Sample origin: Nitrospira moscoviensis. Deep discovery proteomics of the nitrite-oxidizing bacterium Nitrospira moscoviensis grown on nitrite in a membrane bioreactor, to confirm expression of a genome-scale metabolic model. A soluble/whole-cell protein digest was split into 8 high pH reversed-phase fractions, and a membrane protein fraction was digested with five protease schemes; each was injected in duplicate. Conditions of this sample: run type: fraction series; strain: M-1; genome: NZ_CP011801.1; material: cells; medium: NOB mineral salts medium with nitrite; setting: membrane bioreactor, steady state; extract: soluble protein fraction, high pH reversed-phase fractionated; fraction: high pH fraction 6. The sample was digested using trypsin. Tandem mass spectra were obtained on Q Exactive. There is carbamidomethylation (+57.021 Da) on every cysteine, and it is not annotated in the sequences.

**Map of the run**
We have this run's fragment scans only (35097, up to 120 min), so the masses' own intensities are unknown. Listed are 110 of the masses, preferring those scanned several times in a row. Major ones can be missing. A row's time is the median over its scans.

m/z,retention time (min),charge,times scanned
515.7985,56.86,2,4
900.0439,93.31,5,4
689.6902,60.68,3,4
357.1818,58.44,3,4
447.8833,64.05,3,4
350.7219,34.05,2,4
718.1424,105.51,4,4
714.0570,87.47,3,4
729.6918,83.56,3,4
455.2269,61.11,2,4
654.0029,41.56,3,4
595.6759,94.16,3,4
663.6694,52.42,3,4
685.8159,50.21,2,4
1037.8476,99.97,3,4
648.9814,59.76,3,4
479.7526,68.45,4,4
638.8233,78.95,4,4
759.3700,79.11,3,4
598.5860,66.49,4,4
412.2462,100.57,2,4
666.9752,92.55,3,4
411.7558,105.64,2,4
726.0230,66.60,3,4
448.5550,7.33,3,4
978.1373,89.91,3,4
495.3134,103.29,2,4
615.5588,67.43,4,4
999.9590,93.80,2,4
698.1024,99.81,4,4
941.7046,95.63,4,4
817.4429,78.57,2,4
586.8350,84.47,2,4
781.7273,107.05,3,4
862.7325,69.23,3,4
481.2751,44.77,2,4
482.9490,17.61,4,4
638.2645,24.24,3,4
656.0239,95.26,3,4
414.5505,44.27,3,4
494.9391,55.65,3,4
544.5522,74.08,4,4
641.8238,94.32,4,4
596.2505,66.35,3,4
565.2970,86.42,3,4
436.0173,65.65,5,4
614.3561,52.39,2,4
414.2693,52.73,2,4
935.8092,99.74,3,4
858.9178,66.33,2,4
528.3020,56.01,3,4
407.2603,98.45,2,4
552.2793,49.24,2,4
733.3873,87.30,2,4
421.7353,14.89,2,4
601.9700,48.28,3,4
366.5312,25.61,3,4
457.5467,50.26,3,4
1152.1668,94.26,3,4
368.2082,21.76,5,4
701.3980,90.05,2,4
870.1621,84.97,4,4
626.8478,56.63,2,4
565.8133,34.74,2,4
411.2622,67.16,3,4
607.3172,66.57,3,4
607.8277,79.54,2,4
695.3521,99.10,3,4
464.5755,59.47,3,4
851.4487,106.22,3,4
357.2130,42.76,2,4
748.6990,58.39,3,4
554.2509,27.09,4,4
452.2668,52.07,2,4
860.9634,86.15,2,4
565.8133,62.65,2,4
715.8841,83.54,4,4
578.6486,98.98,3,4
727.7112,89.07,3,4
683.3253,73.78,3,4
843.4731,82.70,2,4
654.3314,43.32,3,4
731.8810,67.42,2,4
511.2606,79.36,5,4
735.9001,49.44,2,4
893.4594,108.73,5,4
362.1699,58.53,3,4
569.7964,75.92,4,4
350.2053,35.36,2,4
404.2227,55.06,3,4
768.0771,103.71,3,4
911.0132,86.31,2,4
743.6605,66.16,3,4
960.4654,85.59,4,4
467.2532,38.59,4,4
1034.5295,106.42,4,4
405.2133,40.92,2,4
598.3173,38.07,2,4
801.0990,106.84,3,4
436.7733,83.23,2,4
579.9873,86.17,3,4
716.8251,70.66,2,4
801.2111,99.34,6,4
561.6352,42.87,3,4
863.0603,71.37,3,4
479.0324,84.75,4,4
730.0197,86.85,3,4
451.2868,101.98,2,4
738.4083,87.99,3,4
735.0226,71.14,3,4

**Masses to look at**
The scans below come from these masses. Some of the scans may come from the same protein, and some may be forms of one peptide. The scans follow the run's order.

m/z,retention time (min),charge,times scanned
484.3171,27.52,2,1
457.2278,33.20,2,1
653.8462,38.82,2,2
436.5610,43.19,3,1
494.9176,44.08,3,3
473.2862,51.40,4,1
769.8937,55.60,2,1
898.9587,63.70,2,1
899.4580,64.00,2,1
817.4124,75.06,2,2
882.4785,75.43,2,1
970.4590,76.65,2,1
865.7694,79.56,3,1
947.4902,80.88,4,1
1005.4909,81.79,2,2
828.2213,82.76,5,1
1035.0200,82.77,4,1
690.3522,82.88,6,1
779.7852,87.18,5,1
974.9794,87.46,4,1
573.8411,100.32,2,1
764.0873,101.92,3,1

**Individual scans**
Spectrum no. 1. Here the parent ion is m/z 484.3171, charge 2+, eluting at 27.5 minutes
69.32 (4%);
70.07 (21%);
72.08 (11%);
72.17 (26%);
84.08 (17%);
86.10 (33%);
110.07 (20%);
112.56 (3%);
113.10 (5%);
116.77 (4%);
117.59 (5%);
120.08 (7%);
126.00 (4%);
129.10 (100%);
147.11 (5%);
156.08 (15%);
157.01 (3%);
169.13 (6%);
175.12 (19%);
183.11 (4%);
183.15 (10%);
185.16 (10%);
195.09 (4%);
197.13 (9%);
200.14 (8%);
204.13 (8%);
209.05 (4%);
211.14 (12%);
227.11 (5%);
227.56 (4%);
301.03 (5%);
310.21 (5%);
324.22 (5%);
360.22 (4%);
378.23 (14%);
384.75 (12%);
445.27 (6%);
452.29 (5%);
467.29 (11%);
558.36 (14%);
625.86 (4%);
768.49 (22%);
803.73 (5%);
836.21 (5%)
Suggested sequence: AKPLLGALGK [99%]
Protein: Putative 3-hydroxyisobutyrate dehydrogenase (NITMOv2_2331, A0A0K2GCR0)
Peaks accounted for: 147.11: y1 | 204.13: y2 | 445.27: y5 | 558.36: y6 | 768.49: y8 | 384.75: y8++ | 200.14: b2 | 129.10: y1-H2O | 183.11: b2-NH3 | 324.22: internal PLL | 452.29: internal PLLGA | 70.07: imm P | 84.08: imm K-NH3 | 86.10: imm L/I

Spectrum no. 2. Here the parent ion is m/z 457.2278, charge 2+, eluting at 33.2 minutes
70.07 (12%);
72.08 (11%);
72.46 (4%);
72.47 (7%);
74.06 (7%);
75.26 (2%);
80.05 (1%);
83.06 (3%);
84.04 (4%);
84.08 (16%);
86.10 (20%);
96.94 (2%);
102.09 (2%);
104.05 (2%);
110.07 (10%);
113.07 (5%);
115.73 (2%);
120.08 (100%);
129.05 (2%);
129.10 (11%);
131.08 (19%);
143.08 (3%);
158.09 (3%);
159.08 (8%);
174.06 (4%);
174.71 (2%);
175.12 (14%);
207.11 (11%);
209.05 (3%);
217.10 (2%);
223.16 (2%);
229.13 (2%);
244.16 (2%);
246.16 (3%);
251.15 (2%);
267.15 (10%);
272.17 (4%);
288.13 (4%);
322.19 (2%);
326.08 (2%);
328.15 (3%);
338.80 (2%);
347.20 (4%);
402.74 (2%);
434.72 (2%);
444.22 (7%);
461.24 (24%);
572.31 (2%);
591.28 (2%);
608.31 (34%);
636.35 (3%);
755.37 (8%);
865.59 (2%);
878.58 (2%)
Suggested sequence: ASFFNTAR [99%]
Protein: GDP-mannose 4,6-dehydratase (gmd, A0A0K2GG40)
Peaks accounted for: 175.12: y1 | 246.16: y2 | 347.20: y3 | 461.24: y4 | 608.31: y5 | 755.37: y6 | 159.08: b2 | 158.09: y1-NH3 | 229.13: y2-NH3 | 444.22: y4-NH3 | 591.28: y5-NH3 | 288.13: b3-H2O | 131.08: a2 | 74.06: imm T | 120.08: imm F

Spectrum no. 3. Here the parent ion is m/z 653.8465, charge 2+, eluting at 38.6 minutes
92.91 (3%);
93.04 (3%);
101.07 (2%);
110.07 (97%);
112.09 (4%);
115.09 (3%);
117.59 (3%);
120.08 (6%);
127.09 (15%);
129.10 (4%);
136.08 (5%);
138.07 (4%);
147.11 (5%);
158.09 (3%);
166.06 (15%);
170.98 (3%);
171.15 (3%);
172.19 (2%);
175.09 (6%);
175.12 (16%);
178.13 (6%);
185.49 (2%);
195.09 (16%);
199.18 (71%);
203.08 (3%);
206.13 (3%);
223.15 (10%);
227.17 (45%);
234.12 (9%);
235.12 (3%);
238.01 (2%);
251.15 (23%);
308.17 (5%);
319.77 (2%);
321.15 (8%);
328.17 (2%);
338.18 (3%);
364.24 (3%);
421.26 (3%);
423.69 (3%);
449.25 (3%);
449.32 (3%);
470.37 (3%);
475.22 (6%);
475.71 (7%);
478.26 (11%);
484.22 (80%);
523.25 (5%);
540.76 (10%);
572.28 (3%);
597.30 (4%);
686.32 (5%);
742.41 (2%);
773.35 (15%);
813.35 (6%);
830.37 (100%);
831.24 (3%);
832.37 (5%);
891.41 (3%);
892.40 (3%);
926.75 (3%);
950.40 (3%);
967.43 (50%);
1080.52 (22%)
Suggested sequence: LIIHGSNSFYR [99%]
Protein: DUF3386 family protein (NITMOv2_2388, A0A0K2GCX5)
Peaks accounted for: 175.12: y1 | 338.18: y2 | 572.28: y4 | 686.32: y5 | 773.35: y6 | 830.37: y7 | 967.43: y8 | 484.22: y8++ | 1080.52: y9 | 540.76: y9++ | 597.30: y10++ | 227.17: b2 | 158.09: y1-NH3 | 321.15: y2-NH3 | 813.35: y7-NH3 | 950.40: y8-NH3 | 475.22: y8-H2O++ | 199.18: a2 | 195.09: internal HG | 223.15: internal IH-CO | 251.15: internal IH | 308.17: internal IHG | 421.26: internal IIHG | 110.07: imm H | 112.09: imm R-NH3 | 120.08: imm F | 136.08: imm Y

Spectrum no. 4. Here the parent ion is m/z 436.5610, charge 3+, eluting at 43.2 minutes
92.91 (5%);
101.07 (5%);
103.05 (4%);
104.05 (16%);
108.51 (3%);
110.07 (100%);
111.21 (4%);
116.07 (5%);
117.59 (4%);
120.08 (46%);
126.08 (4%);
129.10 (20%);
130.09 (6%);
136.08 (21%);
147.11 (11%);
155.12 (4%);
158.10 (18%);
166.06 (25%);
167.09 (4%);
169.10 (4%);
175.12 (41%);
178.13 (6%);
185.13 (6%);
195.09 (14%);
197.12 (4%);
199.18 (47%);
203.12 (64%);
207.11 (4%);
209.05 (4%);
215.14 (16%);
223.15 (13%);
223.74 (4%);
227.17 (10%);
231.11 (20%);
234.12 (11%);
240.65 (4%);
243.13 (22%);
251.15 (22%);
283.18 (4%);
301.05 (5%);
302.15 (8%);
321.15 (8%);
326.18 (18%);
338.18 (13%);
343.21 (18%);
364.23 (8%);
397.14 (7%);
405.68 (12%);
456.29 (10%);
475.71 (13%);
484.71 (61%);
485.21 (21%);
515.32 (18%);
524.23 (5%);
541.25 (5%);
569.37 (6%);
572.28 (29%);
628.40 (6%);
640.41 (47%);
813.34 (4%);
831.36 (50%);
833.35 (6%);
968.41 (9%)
Against scan 3, this peptide measures about 0.98 Da heavier. Recurring here: scan 3's b2, y1, y2 and y4. Shifted by that mass, divided by the ion's charge: scan 3's y7 to 831.36, y8 to 968.41, y8++ to 484.71, y9++ to 541.25.
Suggested sequence: LIIHGSN[Deamidated]SFYR [95%]
Protein: DUF3386 family protein (NITMOv2_2388, A0A0K2GCX5)
Peaks accounted for: 175.12: y1 | 338.18: y2 | 572.28: y4 | 831.36: y7 | 968.41: y8 | 484.71: y8++ | 541.25: y9++ | 227.17: b2 | 321.15: y2-NH3 | 813.34: y7-H2O | 475.71: y8-H2O++ | 199.18: a2 | 167.09: internal HG-CO | 195.09: internal HG | 223.15: internal IH-CO | 251.15: internal IH | 364.23: internal IIH | 397.14: internal HGSN[Deamidated] | 110.07: imm H | 120.08: imm F | 136.08: imm Y

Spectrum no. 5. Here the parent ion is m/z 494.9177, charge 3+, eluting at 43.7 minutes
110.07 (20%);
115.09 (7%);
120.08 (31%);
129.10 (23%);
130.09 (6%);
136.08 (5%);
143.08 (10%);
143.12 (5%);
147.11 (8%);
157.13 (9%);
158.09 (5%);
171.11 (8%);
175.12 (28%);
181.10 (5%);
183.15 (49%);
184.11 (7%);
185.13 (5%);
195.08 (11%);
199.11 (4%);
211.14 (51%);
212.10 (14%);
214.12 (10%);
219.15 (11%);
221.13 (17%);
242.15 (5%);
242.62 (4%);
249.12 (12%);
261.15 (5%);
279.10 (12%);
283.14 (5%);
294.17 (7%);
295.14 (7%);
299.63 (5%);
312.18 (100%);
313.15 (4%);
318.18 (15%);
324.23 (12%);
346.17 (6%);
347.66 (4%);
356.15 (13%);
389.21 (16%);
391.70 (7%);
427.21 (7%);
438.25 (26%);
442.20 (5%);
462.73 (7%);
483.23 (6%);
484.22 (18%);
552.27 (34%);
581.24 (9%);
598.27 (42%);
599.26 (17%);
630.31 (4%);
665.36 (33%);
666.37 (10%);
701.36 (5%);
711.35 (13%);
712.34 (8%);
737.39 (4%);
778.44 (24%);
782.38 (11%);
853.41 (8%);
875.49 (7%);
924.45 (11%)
Suggested sequence: MIAIIDYGM[Oxidation]GNLR [50%]; else M[Oxidation]IAIIDYGMGNLR [10%]
Protein: Imidazole glycerol phosphate synthase subunit HisH (hisH, A0A0K2G8K5), if the peptide is right
Peaks accounted for (top candidate): 175.12: y1 | 158.09: y1-NH3 | 295.14: y5-NH3++ | 136.08: imm Y
Likely also present: LPLIYAGNK (2+, m/z 494.79): 147.11: y1 | 211.14: b2 | 261.15: y2 | 318.18: y3 | 324.23: b3 | 389.21: y4 | 552.27: y5 | 665.36: y6

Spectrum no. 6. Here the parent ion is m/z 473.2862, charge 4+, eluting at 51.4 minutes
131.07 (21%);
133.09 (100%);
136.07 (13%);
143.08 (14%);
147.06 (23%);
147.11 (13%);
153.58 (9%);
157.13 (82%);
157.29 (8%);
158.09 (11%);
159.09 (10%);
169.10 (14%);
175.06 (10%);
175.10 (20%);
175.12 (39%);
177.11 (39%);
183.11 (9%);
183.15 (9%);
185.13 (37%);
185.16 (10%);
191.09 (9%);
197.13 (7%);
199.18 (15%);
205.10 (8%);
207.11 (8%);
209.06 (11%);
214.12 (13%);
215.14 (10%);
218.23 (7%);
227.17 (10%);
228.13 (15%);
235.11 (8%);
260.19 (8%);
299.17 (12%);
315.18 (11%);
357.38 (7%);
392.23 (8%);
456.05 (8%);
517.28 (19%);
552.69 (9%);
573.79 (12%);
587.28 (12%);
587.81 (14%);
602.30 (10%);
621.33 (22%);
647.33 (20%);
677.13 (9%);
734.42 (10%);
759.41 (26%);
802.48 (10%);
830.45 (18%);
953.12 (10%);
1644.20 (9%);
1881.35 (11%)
Suggested sequence: not identified

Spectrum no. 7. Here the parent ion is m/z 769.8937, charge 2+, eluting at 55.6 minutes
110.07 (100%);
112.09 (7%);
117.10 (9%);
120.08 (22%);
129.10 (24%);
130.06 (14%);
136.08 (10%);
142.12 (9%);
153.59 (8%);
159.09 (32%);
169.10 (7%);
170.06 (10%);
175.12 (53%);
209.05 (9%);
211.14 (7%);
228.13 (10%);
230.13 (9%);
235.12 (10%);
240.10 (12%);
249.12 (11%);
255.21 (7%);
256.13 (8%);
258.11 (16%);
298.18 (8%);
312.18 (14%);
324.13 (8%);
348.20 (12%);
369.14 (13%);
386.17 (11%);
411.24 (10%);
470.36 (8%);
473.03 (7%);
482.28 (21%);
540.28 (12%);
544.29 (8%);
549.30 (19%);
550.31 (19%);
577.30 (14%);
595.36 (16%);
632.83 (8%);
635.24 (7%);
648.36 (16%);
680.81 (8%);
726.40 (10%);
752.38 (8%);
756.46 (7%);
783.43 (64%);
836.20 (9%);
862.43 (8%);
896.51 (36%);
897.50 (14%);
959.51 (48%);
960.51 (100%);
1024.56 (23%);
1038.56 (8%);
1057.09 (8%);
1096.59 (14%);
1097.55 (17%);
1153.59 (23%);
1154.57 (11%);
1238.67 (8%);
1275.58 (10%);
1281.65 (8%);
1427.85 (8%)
Suggested sequence: WAQEQLGMIAVHR [99%]
Protein: DUF3386 family protein (NITMOv2_2388, A0A0K2GCX5)
Peaks accounted for: 175.12: y1 | 312.18: y2 | 411.24: y3 | 482.28: y4 | 595.36: y5 | 726.40: y6 | 783.43: y7 | 896.51: y8 | 1024.56: y9 | 1153.59: y10 | 577.30: y10++ | 1281.65: y11 | 386.17: b3 | 632.83: y11-NH3++ | 230.13: a2 | 240.10: internal QE-H2O | 258.11: internal QE | 110.07: imm H | 112.09: imm R-NH3 | 159.09: imm W

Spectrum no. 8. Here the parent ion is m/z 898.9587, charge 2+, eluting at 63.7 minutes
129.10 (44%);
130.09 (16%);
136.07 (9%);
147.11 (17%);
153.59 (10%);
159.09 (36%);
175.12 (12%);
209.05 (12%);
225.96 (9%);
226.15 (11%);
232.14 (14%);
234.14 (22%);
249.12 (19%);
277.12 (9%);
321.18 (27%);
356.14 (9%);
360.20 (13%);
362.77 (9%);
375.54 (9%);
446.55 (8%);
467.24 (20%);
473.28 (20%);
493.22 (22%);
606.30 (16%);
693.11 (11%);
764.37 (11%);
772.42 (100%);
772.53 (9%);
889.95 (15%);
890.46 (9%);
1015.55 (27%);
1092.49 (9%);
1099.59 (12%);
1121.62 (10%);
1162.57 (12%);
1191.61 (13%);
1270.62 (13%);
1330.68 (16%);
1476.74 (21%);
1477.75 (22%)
Suggested sequence: YFRPAEVQSLLGDSSK [90%]
Protein: GDP-mannose 4,6-dehydratase (gmd, A0A0K2GG40)
Peaks accounted for: 147.11: y1 | 234.14: y2 | 321.18: y3 | 493.22: y5 | 606.30: y6 | 1330.68: y13 | 467.24: b3 | 764.37: b6 | 1191.61: b10 | 1476.74: b13 | 129.10: y1-H2O | 130.09: y1-NH3 | 889.95: parent-H2O++ | 136.07: imm Y | 1477.75: b13 isotope

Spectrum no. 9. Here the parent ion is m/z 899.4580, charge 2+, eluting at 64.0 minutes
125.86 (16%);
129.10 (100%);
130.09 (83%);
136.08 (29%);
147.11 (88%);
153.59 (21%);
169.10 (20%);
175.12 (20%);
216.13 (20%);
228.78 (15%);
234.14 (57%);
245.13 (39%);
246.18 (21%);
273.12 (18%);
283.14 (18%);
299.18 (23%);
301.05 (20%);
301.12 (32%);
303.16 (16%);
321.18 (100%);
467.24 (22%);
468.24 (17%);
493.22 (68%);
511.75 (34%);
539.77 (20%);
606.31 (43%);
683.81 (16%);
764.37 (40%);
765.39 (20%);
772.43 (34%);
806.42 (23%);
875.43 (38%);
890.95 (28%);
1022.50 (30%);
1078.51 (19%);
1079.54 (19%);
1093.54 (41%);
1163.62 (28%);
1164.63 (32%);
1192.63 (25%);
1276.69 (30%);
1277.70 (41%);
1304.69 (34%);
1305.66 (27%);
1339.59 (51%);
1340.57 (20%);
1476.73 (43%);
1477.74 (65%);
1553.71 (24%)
Suggested sequence: YFRPAEVQSLLGDSSK at M+1 [99%]
Protein: GDP-mannose 4,6-dehydratase (gmd, A0A0K2GG40)
Peaks accounted for: 147.11: y1 | 234.14: y2 | 321.18: y3 | 493.22: y5 | 606.31: y6 | 806.42: y8 | 467.24: b3 | 764.37: b6 | 539.77: b9++ | 1304.69: b11 | 1476.73: b13 | 129.10: y1-H2O | 130.09: y1-NH3 | 216.13: y2-H2O | 303.16: y3-H2O | 283.14: a2 | 169.10: internal PA | 136.08: imm Y | 1477.74: b13 isotope

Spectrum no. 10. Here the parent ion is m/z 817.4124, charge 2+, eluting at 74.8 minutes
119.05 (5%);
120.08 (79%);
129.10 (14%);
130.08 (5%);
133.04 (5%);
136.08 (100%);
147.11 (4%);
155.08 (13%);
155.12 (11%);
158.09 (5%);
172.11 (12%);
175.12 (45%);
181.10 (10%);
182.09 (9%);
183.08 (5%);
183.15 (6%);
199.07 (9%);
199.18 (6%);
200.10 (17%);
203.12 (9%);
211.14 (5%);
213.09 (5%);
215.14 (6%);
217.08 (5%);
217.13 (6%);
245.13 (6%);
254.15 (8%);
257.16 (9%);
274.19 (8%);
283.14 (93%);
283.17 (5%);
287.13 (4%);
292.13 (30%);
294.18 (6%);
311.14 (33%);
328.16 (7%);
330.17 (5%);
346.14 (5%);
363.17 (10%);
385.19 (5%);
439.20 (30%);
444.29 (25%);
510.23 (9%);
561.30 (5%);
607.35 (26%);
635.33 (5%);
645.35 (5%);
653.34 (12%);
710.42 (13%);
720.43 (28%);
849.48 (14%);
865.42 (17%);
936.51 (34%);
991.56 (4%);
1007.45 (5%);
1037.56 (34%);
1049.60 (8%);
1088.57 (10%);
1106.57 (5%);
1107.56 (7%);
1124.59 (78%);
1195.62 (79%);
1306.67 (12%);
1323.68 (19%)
Suggested sequence: FYQASTSELYGLVR [99%]
Protein: GDP-mannose 4,6-dehydratase (gmd, A0A0K2GG40)
Peaks accounted for: 175.12: y1 | 274.19: y2 | 444.29: y4 | 607.35: y5 | 720.43: y6 | 849.48: y7 | 936.51: y8 | 1037.56: y9 | 1124.59: y10 | 1195.62: y11 | 1323.68: y12 | 311.14: b2 | 439.20: b3 | 510.23: b4 | 158.09: y1-NH3 | 257.16: y2-NH3 | 1106.57: y10-H2O | 1107.56: y10-NH3 | 653.34: y12-H2O++ | 283.14: a2 | 172.11: internal QA-CO | 199.07: internal SE-H2O | 200.10: internal QA | 217.08: internal SE | 287.13: internal QAS | 292.13: internal YQ | 363.17: internal YQA | 120.08: imm F | 136.08: imm Y

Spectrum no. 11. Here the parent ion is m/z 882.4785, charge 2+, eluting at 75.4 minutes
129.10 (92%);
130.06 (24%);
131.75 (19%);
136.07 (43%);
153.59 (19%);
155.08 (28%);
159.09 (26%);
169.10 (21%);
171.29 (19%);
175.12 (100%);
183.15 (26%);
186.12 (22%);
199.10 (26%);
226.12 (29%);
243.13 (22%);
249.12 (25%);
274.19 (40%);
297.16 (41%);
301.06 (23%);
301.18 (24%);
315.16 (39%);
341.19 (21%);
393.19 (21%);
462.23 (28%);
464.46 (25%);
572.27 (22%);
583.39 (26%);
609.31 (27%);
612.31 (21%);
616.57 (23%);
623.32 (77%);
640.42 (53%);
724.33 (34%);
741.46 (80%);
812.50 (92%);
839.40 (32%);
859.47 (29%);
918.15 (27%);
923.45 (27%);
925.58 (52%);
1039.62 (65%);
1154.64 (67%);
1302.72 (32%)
Suggested sequence: no peptide assigned
Part of the spectrum fits: KGEFFDNLATGPLVVR (2+, m/z 881.97): 175.12: y1 | 186.12: b2 | 274.19: y2 | 315.16: b3 | 583.39: y5 | 640.42: y6 | 724.33: b6 | 741.46: y7 | 812.50: y8 | 925.58: y9

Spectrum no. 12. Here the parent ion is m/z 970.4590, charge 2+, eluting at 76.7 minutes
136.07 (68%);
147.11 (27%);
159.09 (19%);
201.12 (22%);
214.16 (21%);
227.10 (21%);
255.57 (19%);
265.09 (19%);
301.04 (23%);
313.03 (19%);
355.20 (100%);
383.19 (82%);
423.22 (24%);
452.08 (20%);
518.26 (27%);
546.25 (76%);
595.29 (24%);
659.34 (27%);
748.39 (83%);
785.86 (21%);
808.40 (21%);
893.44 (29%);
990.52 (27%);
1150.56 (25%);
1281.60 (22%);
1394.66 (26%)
Suggested sequence: [Gln->pyro-Glu]-QGTLYLMCGGKPEVFEK [90%]
Protein: Putative 3-hydroxyisobutyrate dehydrogenase (NITMOv2_2331, A0A0K2GCR0)
Peaks accounted for: 147.11: y1 | 423.22: y3 | 748.39: y6 | 990.52: y9 | 1150.56: y10 | 1281.60: y11 | 383.19: b4 | 546.25: b5 | 659.34: b6 | 355.20: a4 | 518.26: a5 | 227.10: internal PE | 136.07: imm Y

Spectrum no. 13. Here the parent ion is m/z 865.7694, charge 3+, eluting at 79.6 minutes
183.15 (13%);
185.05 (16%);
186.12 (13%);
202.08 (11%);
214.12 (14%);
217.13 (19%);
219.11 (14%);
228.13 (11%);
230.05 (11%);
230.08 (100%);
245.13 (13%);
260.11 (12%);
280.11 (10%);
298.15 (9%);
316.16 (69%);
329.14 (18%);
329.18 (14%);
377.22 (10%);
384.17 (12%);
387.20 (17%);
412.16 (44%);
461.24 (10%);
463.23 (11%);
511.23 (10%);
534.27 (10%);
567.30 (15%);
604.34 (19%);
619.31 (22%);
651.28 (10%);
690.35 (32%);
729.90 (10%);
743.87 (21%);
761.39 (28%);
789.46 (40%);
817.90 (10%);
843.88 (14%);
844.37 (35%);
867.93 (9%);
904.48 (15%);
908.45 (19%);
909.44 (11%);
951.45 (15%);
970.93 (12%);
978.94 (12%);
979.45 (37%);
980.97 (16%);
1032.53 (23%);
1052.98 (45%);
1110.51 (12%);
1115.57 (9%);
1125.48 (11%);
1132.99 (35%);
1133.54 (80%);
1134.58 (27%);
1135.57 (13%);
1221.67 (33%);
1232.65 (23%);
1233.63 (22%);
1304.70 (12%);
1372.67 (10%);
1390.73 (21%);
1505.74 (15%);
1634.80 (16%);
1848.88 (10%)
Suggested sequence: APFAFTINVEDSAVTQDGKNLTTR [99%]
Protein: DUF3386 family protein (NITMOv2_2388, A0A0K2GCX5)
Peaks accounted for: 377.22: y3 | 604.34: y5 | 789.46: y7 | 904.48: y8 | 1032.53: y9 | 567.30: y10++ | 1232.65: y11 | 1390.73: y13 | 1505.74: y14 | 1634.80: y15 | 817.90: y15++ | 316.16: b3 | 387.20: b4 | 534.27: b5 | 1115.57: y10-H2O | 298.15: b3-H2O | 329.18: internal TIN | 463.23: internal PFAF

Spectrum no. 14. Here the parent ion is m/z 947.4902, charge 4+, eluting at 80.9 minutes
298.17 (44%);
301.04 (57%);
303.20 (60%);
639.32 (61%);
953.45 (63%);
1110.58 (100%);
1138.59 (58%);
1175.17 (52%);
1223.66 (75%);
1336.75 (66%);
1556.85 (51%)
Suggested sequence: GAPASPLPHSAQSGSGSGIIIDQTGYILTNNHLVEGVK at M+1 [60%]
Protein: Trypsin-like serine peptidase, S1C (NITMOv2_0373, A0A0K2G7G1), if the peptide is right
Peaks accounted for: 303.20: y3 | 1110.58: y10 | 1223.66: y11 | 1336.75: y12 | 1556.85: y14

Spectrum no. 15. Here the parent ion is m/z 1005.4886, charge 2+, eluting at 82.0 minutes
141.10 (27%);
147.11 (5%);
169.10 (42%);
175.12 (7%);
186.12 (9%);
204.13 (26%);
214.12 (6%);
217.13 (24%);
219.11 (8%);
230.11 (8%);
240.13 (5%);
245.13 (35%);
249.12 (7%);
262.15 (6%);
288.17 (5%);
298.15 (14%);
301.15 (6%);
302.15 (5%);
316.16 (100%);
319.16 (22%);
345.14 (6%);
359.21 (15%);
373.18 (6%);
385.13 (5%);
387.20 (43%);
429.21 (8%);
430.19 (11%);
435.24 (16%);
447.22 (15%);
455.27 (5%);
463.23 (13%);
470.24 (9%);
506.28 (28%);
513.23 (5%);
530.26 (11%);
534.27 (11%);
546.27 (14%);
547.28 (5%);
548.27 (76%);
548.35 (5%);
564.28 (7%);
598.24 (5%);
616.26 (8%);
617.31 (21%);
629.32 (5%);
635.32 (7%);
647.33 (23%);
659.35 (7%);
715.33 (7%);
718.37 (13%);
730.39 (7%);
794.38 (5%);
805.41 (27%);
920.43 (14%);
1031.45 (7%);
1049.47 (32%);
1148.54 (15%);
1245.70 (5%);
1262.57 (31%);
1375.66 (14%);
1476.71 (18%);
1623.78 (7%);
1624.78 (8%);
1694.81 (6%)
Relative to scan 13, this peptide measures about 585.32 Da lighter. Shared peaks include scan 13's b3, b4 and b5. Moved by the same mass: scan 13's y7 to 204.13 (y2 here), y8 to 319.16 (y3 here), y11 to 647.33 (y6 here), y13 to 805.41 (y8 here), y14 to 920.43 (y9 here).
Suggested sequence: APFAFTINVEDSAVTQDGK [99%]
Protein: DUF3386 family protein (NITMOv2_2388, A0A0K2GCX5)
Peaks accounted for: 147.11: y1 | 204.13: y2 | 319.16: y3 | 447.22: y4 | 548.27: y5 | 647.33: y6 | 718.37: y7 | 805.41: y8 | 920.43: y9 | 1049.47: y10 | 1148.54: y11 | 1262.57: y12 | 1375.66: y13 | 1476.71: y14 | 1623.78: y15 | 1694.81: y16 | 169.10: b2 | 316.16: b3 | 387.20: b4 | 534.27: b5 | 635.32: b6 | 186.12: y2-H2O | 301.15: y3-H2O | 429.21: y4-H2O | 430.19: y4-NH3 | 530.26: y5-H2O | 629.32: y6-H2O | 1031.45: y10-H2O | 298.15: b3-H2O | 617.31: b6-H2O | 730.39: b7-H2O | 141.10: a2 | 288.17: a3 | 359.21: a4 | 506.28: a5 | 214.12: internal NV | 217.13: internal PF-CO | 219.11: internal FA | 230.11: internal TQ | 245.13: internal PF | 249.12: internal FT | 345.14: internal TQD | 463.23: internal PFAF | 564.28: internal PFAFT | 1624.78: y15 isotope

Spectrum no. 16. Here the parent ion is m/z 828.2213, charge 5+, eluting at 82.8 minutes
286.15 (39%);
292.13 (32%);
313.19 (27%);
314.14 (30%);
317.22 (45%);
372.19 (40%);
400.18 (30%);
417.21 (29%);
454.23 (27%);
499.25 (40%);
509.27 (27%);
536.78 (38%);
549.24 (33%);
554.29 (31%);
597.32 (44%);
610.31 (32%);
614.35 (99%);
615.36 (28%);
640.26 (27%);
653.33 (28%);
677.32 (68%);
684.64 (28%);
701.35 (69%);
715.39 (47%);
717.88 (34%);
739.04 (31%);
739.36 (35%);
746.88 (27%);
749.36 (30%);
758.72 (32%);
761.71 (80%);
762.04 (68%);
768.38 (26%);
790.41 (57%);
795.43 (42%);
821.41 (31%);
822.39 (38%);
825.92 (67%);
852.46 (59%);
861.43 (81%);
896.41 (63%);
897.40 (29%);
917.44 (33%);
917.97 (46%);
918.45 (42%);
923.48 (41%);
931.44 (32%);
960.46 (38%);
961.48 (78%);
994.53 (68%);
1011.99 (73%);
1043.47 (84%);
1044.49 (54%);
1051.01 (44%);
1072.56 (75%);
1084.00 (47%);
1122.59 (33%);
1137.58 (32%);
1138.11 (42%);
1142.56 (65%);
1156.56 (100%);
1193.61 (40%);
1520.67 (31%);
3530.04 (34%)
Suggested sequence: LKEQGYALTAFYDSHHPAALSLASELQAQAAHTPAEVAK at M+2 [90%]
Protein: Putative 3-hydroxyisobutyrate dehydrogenase (NITMOv2_2331, A0A0K2GCR0)
Peaks accounted for: 317.22: y3 | 614.35: y6 | 715.39: y7 | 852.46: y8 | 923.48: y9 | 994.53: y10 | 1122.59: y11 | 1193.61: y12 | 597.32: y12++ | 717.88: y14++ | 825.92: y16++ | 861.43: y17++ | 917.97: y18++ | 1137.58: y23++ | 917.44: y27+++ | 790.41: b7 | 931.44: b16++ | 677.32: b18+++ | 1051.01: b19++ | 701.35: b6-H2O | 1142.56: b21-NH3++ | 292.13: internal GYA | 313.19: internal LQA

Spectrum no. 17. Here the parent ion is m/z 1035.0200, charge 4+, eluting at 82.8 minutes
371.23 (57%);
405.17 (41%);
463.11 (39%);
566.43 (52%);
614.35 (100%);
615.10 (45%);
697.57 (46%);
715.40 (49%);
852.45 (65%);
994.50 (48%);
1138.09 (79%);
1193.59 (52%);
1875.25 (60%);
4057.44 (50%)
Suggested sequence: LKEQGYALTAFYDSHHPAALSLASELQ[Deamidated]AQAAHTPAEVAK at M+1 [20%]; else LKEQGYALTAFYDSHHPAALSLASELQAQ[Deamidated]AAHTPAEVAK at M+1 [20%]; else LKEQGYALTAFYDSHHPAALSLASELQAQAAHTPAEVAK at M+2 [10%]; else LKEQ[Deamidated]GYALTAFYDSHHPAALSLASELQAQAAHTPAEVAK at M+1 [5%]
Protein: Putative 3-hydroxyisobutyrate dehydrogenase (NITMOv2_2331, A0A0K2GCR0), if the peptide is right
Peaks accounted for (top candidate): 614.35: y6 | 715.40: y7 | 852.45: y8 | 1138.09: y23++ | 371.23: b3

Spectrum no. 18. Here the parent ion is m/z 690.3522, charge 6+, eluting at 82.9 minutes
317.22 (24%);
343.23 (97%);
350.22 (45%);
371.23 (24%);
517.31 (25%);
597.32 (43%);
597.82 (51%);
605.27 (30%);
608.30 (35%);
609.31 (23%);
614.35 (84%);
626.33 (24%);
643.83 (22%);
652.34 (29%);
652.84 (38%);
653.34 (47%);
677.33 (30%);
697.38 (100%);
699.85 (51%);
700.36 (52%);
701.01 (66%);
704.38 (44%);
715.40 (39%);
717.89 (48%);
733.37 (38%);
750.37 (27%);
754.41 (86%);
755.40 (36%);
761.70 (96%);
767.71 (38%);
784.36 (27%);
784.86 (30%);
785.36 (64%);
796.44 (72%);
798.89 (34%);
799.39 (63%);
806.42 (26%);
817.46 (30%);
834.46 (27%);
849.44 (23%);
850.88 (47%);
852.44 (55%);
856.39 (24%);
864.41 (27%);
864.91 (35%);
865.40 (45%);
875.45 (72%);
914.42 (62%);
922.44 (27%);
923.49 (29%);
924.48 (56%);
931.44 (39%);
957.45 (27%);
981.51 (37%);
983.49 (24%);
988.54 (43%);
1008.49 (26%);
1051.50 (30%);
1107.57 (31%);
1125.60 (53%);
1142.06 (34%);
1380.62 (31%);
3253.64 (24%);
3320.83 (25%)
Suggested sequence: LKEQGYALTAFYDSHHPAALSLASELQAQAAHTPAEVAK at M+2 [80%]; else LKEQ[Deamidated]GYALTAFYDSHHPAALSLASELQAQAAHTPAEVAK at M+1 [10%]
Protein: Putative 3-hydroxyisobutyrate dehydrogenase (NITMOv2_2331, A0A0K2GCR0)
Peaks accounted for (top candidate): 317.22: y3 | 614.35: y6 | 715.40: y7 | 852.44: y8 | 923.49: y9 | 597.32: y12++ | 717.89: y14++ | 371.23: b3 | 931.44: b16++ | 677.33: b18+++ | 701.01: b19+++ | 1107.57: b20++ | 767.71: b21+++ | 981.51: b27+++ | 697.38: y7-H2O | 834.46: y8-H2O | 652.34: y13-H2O++ | 652.84: y13-NH3++ | 922.44: b16-H2O++ | 1142.06: b21-H2O++ | 343.23: a3 | 597.82: y12++ isotope | 653.34: y13-NH3++ isotope | 924.48: y9 isotope

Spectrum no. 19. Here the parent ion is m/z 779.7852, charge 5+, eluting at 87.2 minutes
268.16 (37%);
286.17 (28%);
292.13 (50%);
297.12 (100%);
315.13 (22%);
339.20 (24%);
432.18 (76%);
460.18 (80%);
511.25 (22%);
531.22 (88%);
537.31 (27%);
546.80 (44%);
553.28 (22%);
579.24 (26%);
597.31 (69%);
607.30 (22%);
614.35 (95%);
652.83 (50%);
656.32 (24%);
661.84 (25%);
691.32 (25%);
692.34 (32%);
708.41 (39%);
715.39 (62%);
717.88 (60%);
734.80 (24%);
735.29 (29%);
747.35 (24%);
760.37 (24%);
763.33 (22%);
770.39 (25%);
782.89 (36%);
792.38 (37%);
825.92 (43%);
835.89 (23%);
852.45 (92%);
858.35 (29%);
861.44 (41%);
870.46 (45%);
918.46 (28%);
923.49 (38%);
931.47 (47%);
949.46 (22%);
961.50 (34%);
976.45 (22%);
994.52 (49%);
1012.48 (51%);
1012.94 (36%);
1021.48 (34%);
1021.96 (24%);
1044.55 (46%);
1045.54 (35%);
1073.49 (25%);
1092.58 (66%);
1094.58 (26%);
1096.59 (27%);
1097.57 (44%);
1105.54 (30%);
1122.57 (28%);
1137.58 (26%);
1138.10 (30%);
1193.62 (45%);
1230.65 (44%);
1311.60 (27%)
Suggested sequence: EQGYALTAFYDSHHPAALSLASELQAQAAHTPAEVAK at M+1 [90%]
Protein: Putative 3-hydroxyisobutyrate dehydrogenase (NITMOv2_2331, A0A0K2GCR0)
Peaks accounted for: 614.35: y6 | 715.39: y7 | 852.45: y8 | 923.49: y9 | 994.52: y10 | 1193.62: y12 | 597.31: y12++ | 717.88: y14++ | 825.92: y16++ | 861.44: y17++ | 961.50: y19++ | 315.13: b3 | 553.28: y11-NH3++ | 652.83: y13-NH3++ | 1044.55: y21-H2O++ | 297.12: b3-H2O | 460.18: b4-H2O | 531.22: b5-H2O | 1021.96: b19-NH3++ | 268.16: internal ALT-H2O | 286.17: internal ALT | 292.13: internal GYA

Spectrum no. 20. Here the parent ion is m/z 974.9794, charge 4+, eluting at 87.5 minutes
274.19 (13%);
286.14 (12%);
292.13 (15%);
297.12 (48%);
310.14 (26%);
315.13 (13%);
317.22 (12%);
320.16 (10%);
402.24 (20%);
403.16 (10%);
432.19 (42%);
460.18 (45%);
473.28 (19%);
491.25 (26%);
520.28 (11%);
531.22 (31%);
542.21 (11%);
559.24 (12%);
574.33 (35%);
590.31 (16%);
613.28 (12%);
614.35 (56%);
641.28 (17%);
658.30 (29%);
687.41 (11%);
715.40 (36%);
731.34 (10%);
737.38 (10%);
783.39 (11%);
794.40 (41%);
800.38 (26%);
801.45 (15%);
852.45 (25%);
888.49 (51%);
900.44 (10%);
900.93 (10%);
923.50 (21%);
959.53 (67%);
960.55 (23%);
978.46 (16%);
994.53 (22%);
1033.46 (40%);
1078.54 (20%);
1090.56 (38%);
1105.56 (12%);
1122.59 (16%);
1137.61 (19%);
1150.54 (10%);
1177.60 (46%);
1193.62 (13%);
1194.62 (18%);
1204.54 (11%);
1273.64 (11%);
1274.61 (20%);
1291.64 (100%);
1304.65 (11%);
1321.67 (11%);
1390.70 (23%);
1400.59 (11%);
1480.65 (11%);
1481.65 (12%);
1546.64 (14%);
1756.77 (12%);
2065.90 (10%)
Suggested sequence: EQGYALTAFYDSHHPAALSLASELQAQAAHTPAEVAK at M+3 [90%]
Protein: Putative 3-hydroxyisobutyrate dehydrogenase (NITMOv2_2331, A0A0K2GCR0)
Peaks accounted for: 317.22: y3 | 614.35: y6 | 715.40: y7 | 852.45: y8 | 923.50: y9 | 994.53: y10 | 1122.59: y11 | 1193.62: y12 | 1321.67: y13 | 1137.61: y23++ | 315.13: b3 | 658.30: b18+++ | 1105.56: y11-NH3 | 1304.65: y13-NH3 | 297.12: b3-H2O | 460.18: b4-H2O | 531.22: b5-H2O | 978.46: b18-NH3++ | 292.13: internal GYA | 320.16: internal TAF | 1194.62: y12 isotope

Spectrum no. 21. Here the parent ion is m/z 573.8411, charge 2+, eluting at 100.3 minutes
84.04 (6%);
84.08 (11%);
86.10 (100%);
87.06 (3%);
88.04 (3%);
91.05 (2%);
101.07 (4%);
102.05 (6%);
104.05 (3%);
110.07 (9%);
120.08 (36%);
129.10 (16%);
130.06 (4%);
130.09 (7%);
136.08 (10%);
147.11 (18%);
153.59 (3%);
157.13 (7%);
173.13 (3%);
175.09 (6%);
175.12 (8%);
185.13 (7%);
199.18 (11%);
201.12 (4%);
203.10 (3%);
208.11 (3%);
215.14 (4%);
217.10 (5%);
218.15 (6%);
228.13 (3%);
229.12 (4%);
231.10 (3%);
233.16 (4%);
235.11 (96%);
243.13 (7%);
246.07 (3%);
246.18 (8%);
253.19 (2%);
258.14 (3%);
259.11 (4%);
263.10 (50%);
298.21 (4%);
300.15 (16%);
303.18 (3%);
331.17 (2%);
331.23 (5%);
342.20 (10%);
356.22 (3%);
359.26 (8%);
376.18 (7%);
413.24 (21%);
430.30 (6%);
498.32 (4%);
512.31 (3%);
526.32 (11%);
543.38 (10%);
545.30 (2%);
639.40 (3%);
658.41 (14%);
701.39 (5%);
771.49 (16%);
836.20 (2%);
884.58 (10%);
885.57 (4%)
Suggested sequence: DFLLDLALVK [99%]
Protein: Trypsin-like serine peptidase, S1C (NITMOv2_0373, A0A0K2G7G1)
Peaks accounted for: 147.11: y1 | 246.18: y2 | 359.26: y3 | 430.30: y4 | 543.38: y5 | 658.41: y6 | 771.49: y7 | 884.58: y8 | 263.10: b2 | 376.18: b3 | 129.10: y1-H2O | 130.09: y1-NH3 | 88.04: a1 | 235.11: a2 | 157.13: internal LA-CO | 185.13: internal LA | 201.12: internal LD-CO | 229.12: internal LD | 298.21: internal LAL | 300.15: internal DLA | 342.20: internal LLD | 413.24: internal LDLA | 84.08: imm K-NH3 | 86.10: imm L/I | 120.08: imm F

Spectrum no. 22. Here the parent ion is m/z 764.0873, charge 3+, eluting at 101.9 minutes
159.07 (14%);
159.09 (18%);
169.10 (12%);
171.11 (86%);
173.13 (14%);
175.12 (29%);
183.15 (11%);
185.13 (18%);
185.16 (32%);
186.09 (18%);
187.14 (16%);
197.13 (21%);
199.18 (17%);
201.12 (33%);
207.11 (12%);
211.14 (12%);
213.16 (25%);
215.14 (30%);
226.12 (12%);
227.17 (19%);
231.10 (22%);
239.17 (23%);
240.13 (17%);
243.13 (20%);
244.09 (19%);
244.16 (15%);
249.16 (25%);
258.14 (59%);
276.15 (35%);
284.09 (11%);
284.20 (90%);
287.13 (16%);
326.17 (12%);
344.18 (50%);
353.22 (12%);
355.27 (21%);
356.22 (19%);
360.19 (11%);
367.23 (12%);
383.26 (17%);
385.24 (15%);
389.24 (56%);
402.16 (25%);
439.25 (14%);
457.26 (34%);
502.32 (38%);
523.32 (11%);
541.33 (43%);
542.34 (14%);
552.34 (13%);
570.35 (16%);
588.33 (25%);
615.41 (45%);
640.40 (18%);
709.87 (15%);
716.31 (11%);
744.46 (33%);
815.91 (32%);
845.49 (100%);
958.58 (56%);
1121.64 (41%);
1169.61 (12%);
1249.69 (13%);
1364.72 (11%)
Suggested sequence: VALVTGVTGQDGAYLTELLLEK [99%]
Protein: GDP-mannose 4,6-dehydratase (gmd, A0A0K2GG40)
Peaks accounted for: 276.15: y2 | 389.24: y3 | 502.32: y4 | 615.41: y5 | 845.49: y7 | 958.58: y8 | 1121.64: y9 | 1249.69: y11 | 1364.72: y12 | 171.11: b2 | 284.20: b3 | 383.26: b4 | 541.33: b6 | 640.40: b7 | 1169.61: b13 | 258.14: y2-H2O | 588.33: y10-NH3++ | 523.32: b6-H2O | 355.27: a4 | 159.07: internal TG | 173.13: internal VT-CO | 185.13: internal AL | 185.16: internal LV-CO | 186.09: internal GQ | 187.14: internal LT-CO | 197.13: internal LT-H2O | 199.18: internal LL-CO | 201.12: internal VT | 213.16: internal LV | 215.14: internal LT | 227.17: internal LL | 231.10: internal TE | 243.13: internal EL | 244.09: internal QD | 287.13: internal TGQ | 326.17: internal LTE-H2O | 344.18: internal LTE | 356.22: internal ELL | 385.24: internal ALVT | 402.16: internal TGQD | 457.26: internal LTEL

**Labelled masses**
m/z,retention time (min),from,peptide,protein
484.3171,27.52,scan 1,AKPLLGALGK,Putative 3-hydroxyisobutyrate dehydrogenase (A0A0K2GCR0)
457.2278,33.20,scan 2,ASFFNTAR,gmd
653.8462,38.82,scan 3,LIIHGSNSFYR,DUF3386 family protein (A0A0K2GCX5)
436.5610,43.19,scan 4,LIIHGSN[Deamidated]SFYR,DUF3386 family protein (A0A0K2GCX5)
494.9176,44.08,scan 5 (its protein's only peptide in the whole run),MIAIIDYGM[Oxidation]GNLR (only a guess),"hisH, if the peptide is right (rests on one peptide)"
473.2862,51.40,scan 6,unknown,-
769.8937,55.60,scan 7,WAQEQLGMIAVHR,DUF3386 family protein (A0A0K2GCX5)
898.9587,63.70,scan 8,YFRPAEVQSLLGDSSK,gmd
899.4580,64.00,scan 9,YFRPAEVQSLLGDSSK at M+1,gmd
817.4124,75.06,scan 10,FYQASTSELYGLVR,gmd
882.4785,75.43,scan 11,unknown,-
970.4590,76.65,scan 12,[Gln->pyro-Glu]-QGTLYLMCGGKPEVFEK,Putative 3-hydroxyisobutyrate dehydrogenase (A0A0K2GCR0)
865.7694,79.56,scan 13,APFAFTINVEDSAVTQDGKNLTTR,DUF3386 family protein (A0A0K2GCX5)
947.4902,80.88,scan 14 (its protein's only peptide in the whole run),GAPASPLPHSAQSGSGSGIIIDQTGYILTNNHLVEGVK at M+1 (uncertain),"Trypsin-like serine peptidase, S1C (A0A0K2G7G1), if the peptide is right (rests on one peptide)"
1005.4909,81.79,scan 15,APFAFTINVEDSAVTQDGK,DUF3386 family protein (A0A0K2GCX5)
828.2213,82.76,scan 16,LKEQGYALTAFYDSHHPAALSLASELQAQAAHTPAEVAK at M+2,Putative 3-hydroxyisobutyrate dehydrogenase (A0A0K2GCR0)
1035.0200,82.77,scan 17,LKEQGYALTAFYDSHHPAALSLASELQ[Deamidated]AQAAHTPAEVAK at M+1 (only a guess),"Putative 3-hydroxyisobutyrate dehydrogenase (A0A0K2GCR0), if the peptide is right"
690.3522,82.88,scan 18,LKEQGYALTAFYDSHHPAALSLASELQAQAAHTPAEVAK at M+2 (uncertain),Putative 3-hydroxyisobutyrate dehydrogenase (A0A0K2GCR0)
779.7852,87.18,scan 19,EQGYALTAFYDSHHPAALSLASELQAQAAHTPAEVAK at M+1,Putative 3-hydroxyisobutyrate dehydrogenase (A0A0K2GCR0)
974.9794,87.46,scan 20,EQGYALTAFYDSHHPAALSLASELQAQAAHTPAEVAK at M+3,Putative 3-hydroxyisobutyrate dehydrogenase (A0A0K2GCR0)
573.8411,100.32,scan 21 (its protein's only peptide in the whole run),DFLLDLALVK,"Trypsin-like serine peptidase, S1C (A0A0K2G7G1) (rests on one peptide)"
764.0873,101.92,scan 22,VALVTGVTGQDGAYLTELLLEK,gmd

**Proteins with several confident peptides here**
- Scans 1, 12, 16, 18, 19 and 20: 4 peptides of Putative 3-hydroxyisobutyrate dehydrogenase (NITMOv2_2331, A0A0K2GCR0). These scans cover residues 22-60 and 135-161 of its 296 residues. Scan 17 may belong here too.
- Scans 2, 8, 9, 10 and 22: 4 peptides of GDP-mannose 4,6-dehydratase (gmd, A0A0K2GG40). These scans cover residues 6-27, 38-45, 130-143 and 302-317 of its 363 residues.
- Scans 3, 4, 7, 13 and 15: 4 peptides of DUF3386 family protein (NITMOv2_2388, A0A0K2GCX5). These scans cover residues 75-87, 114-124 and 143-166 of its 224 residues.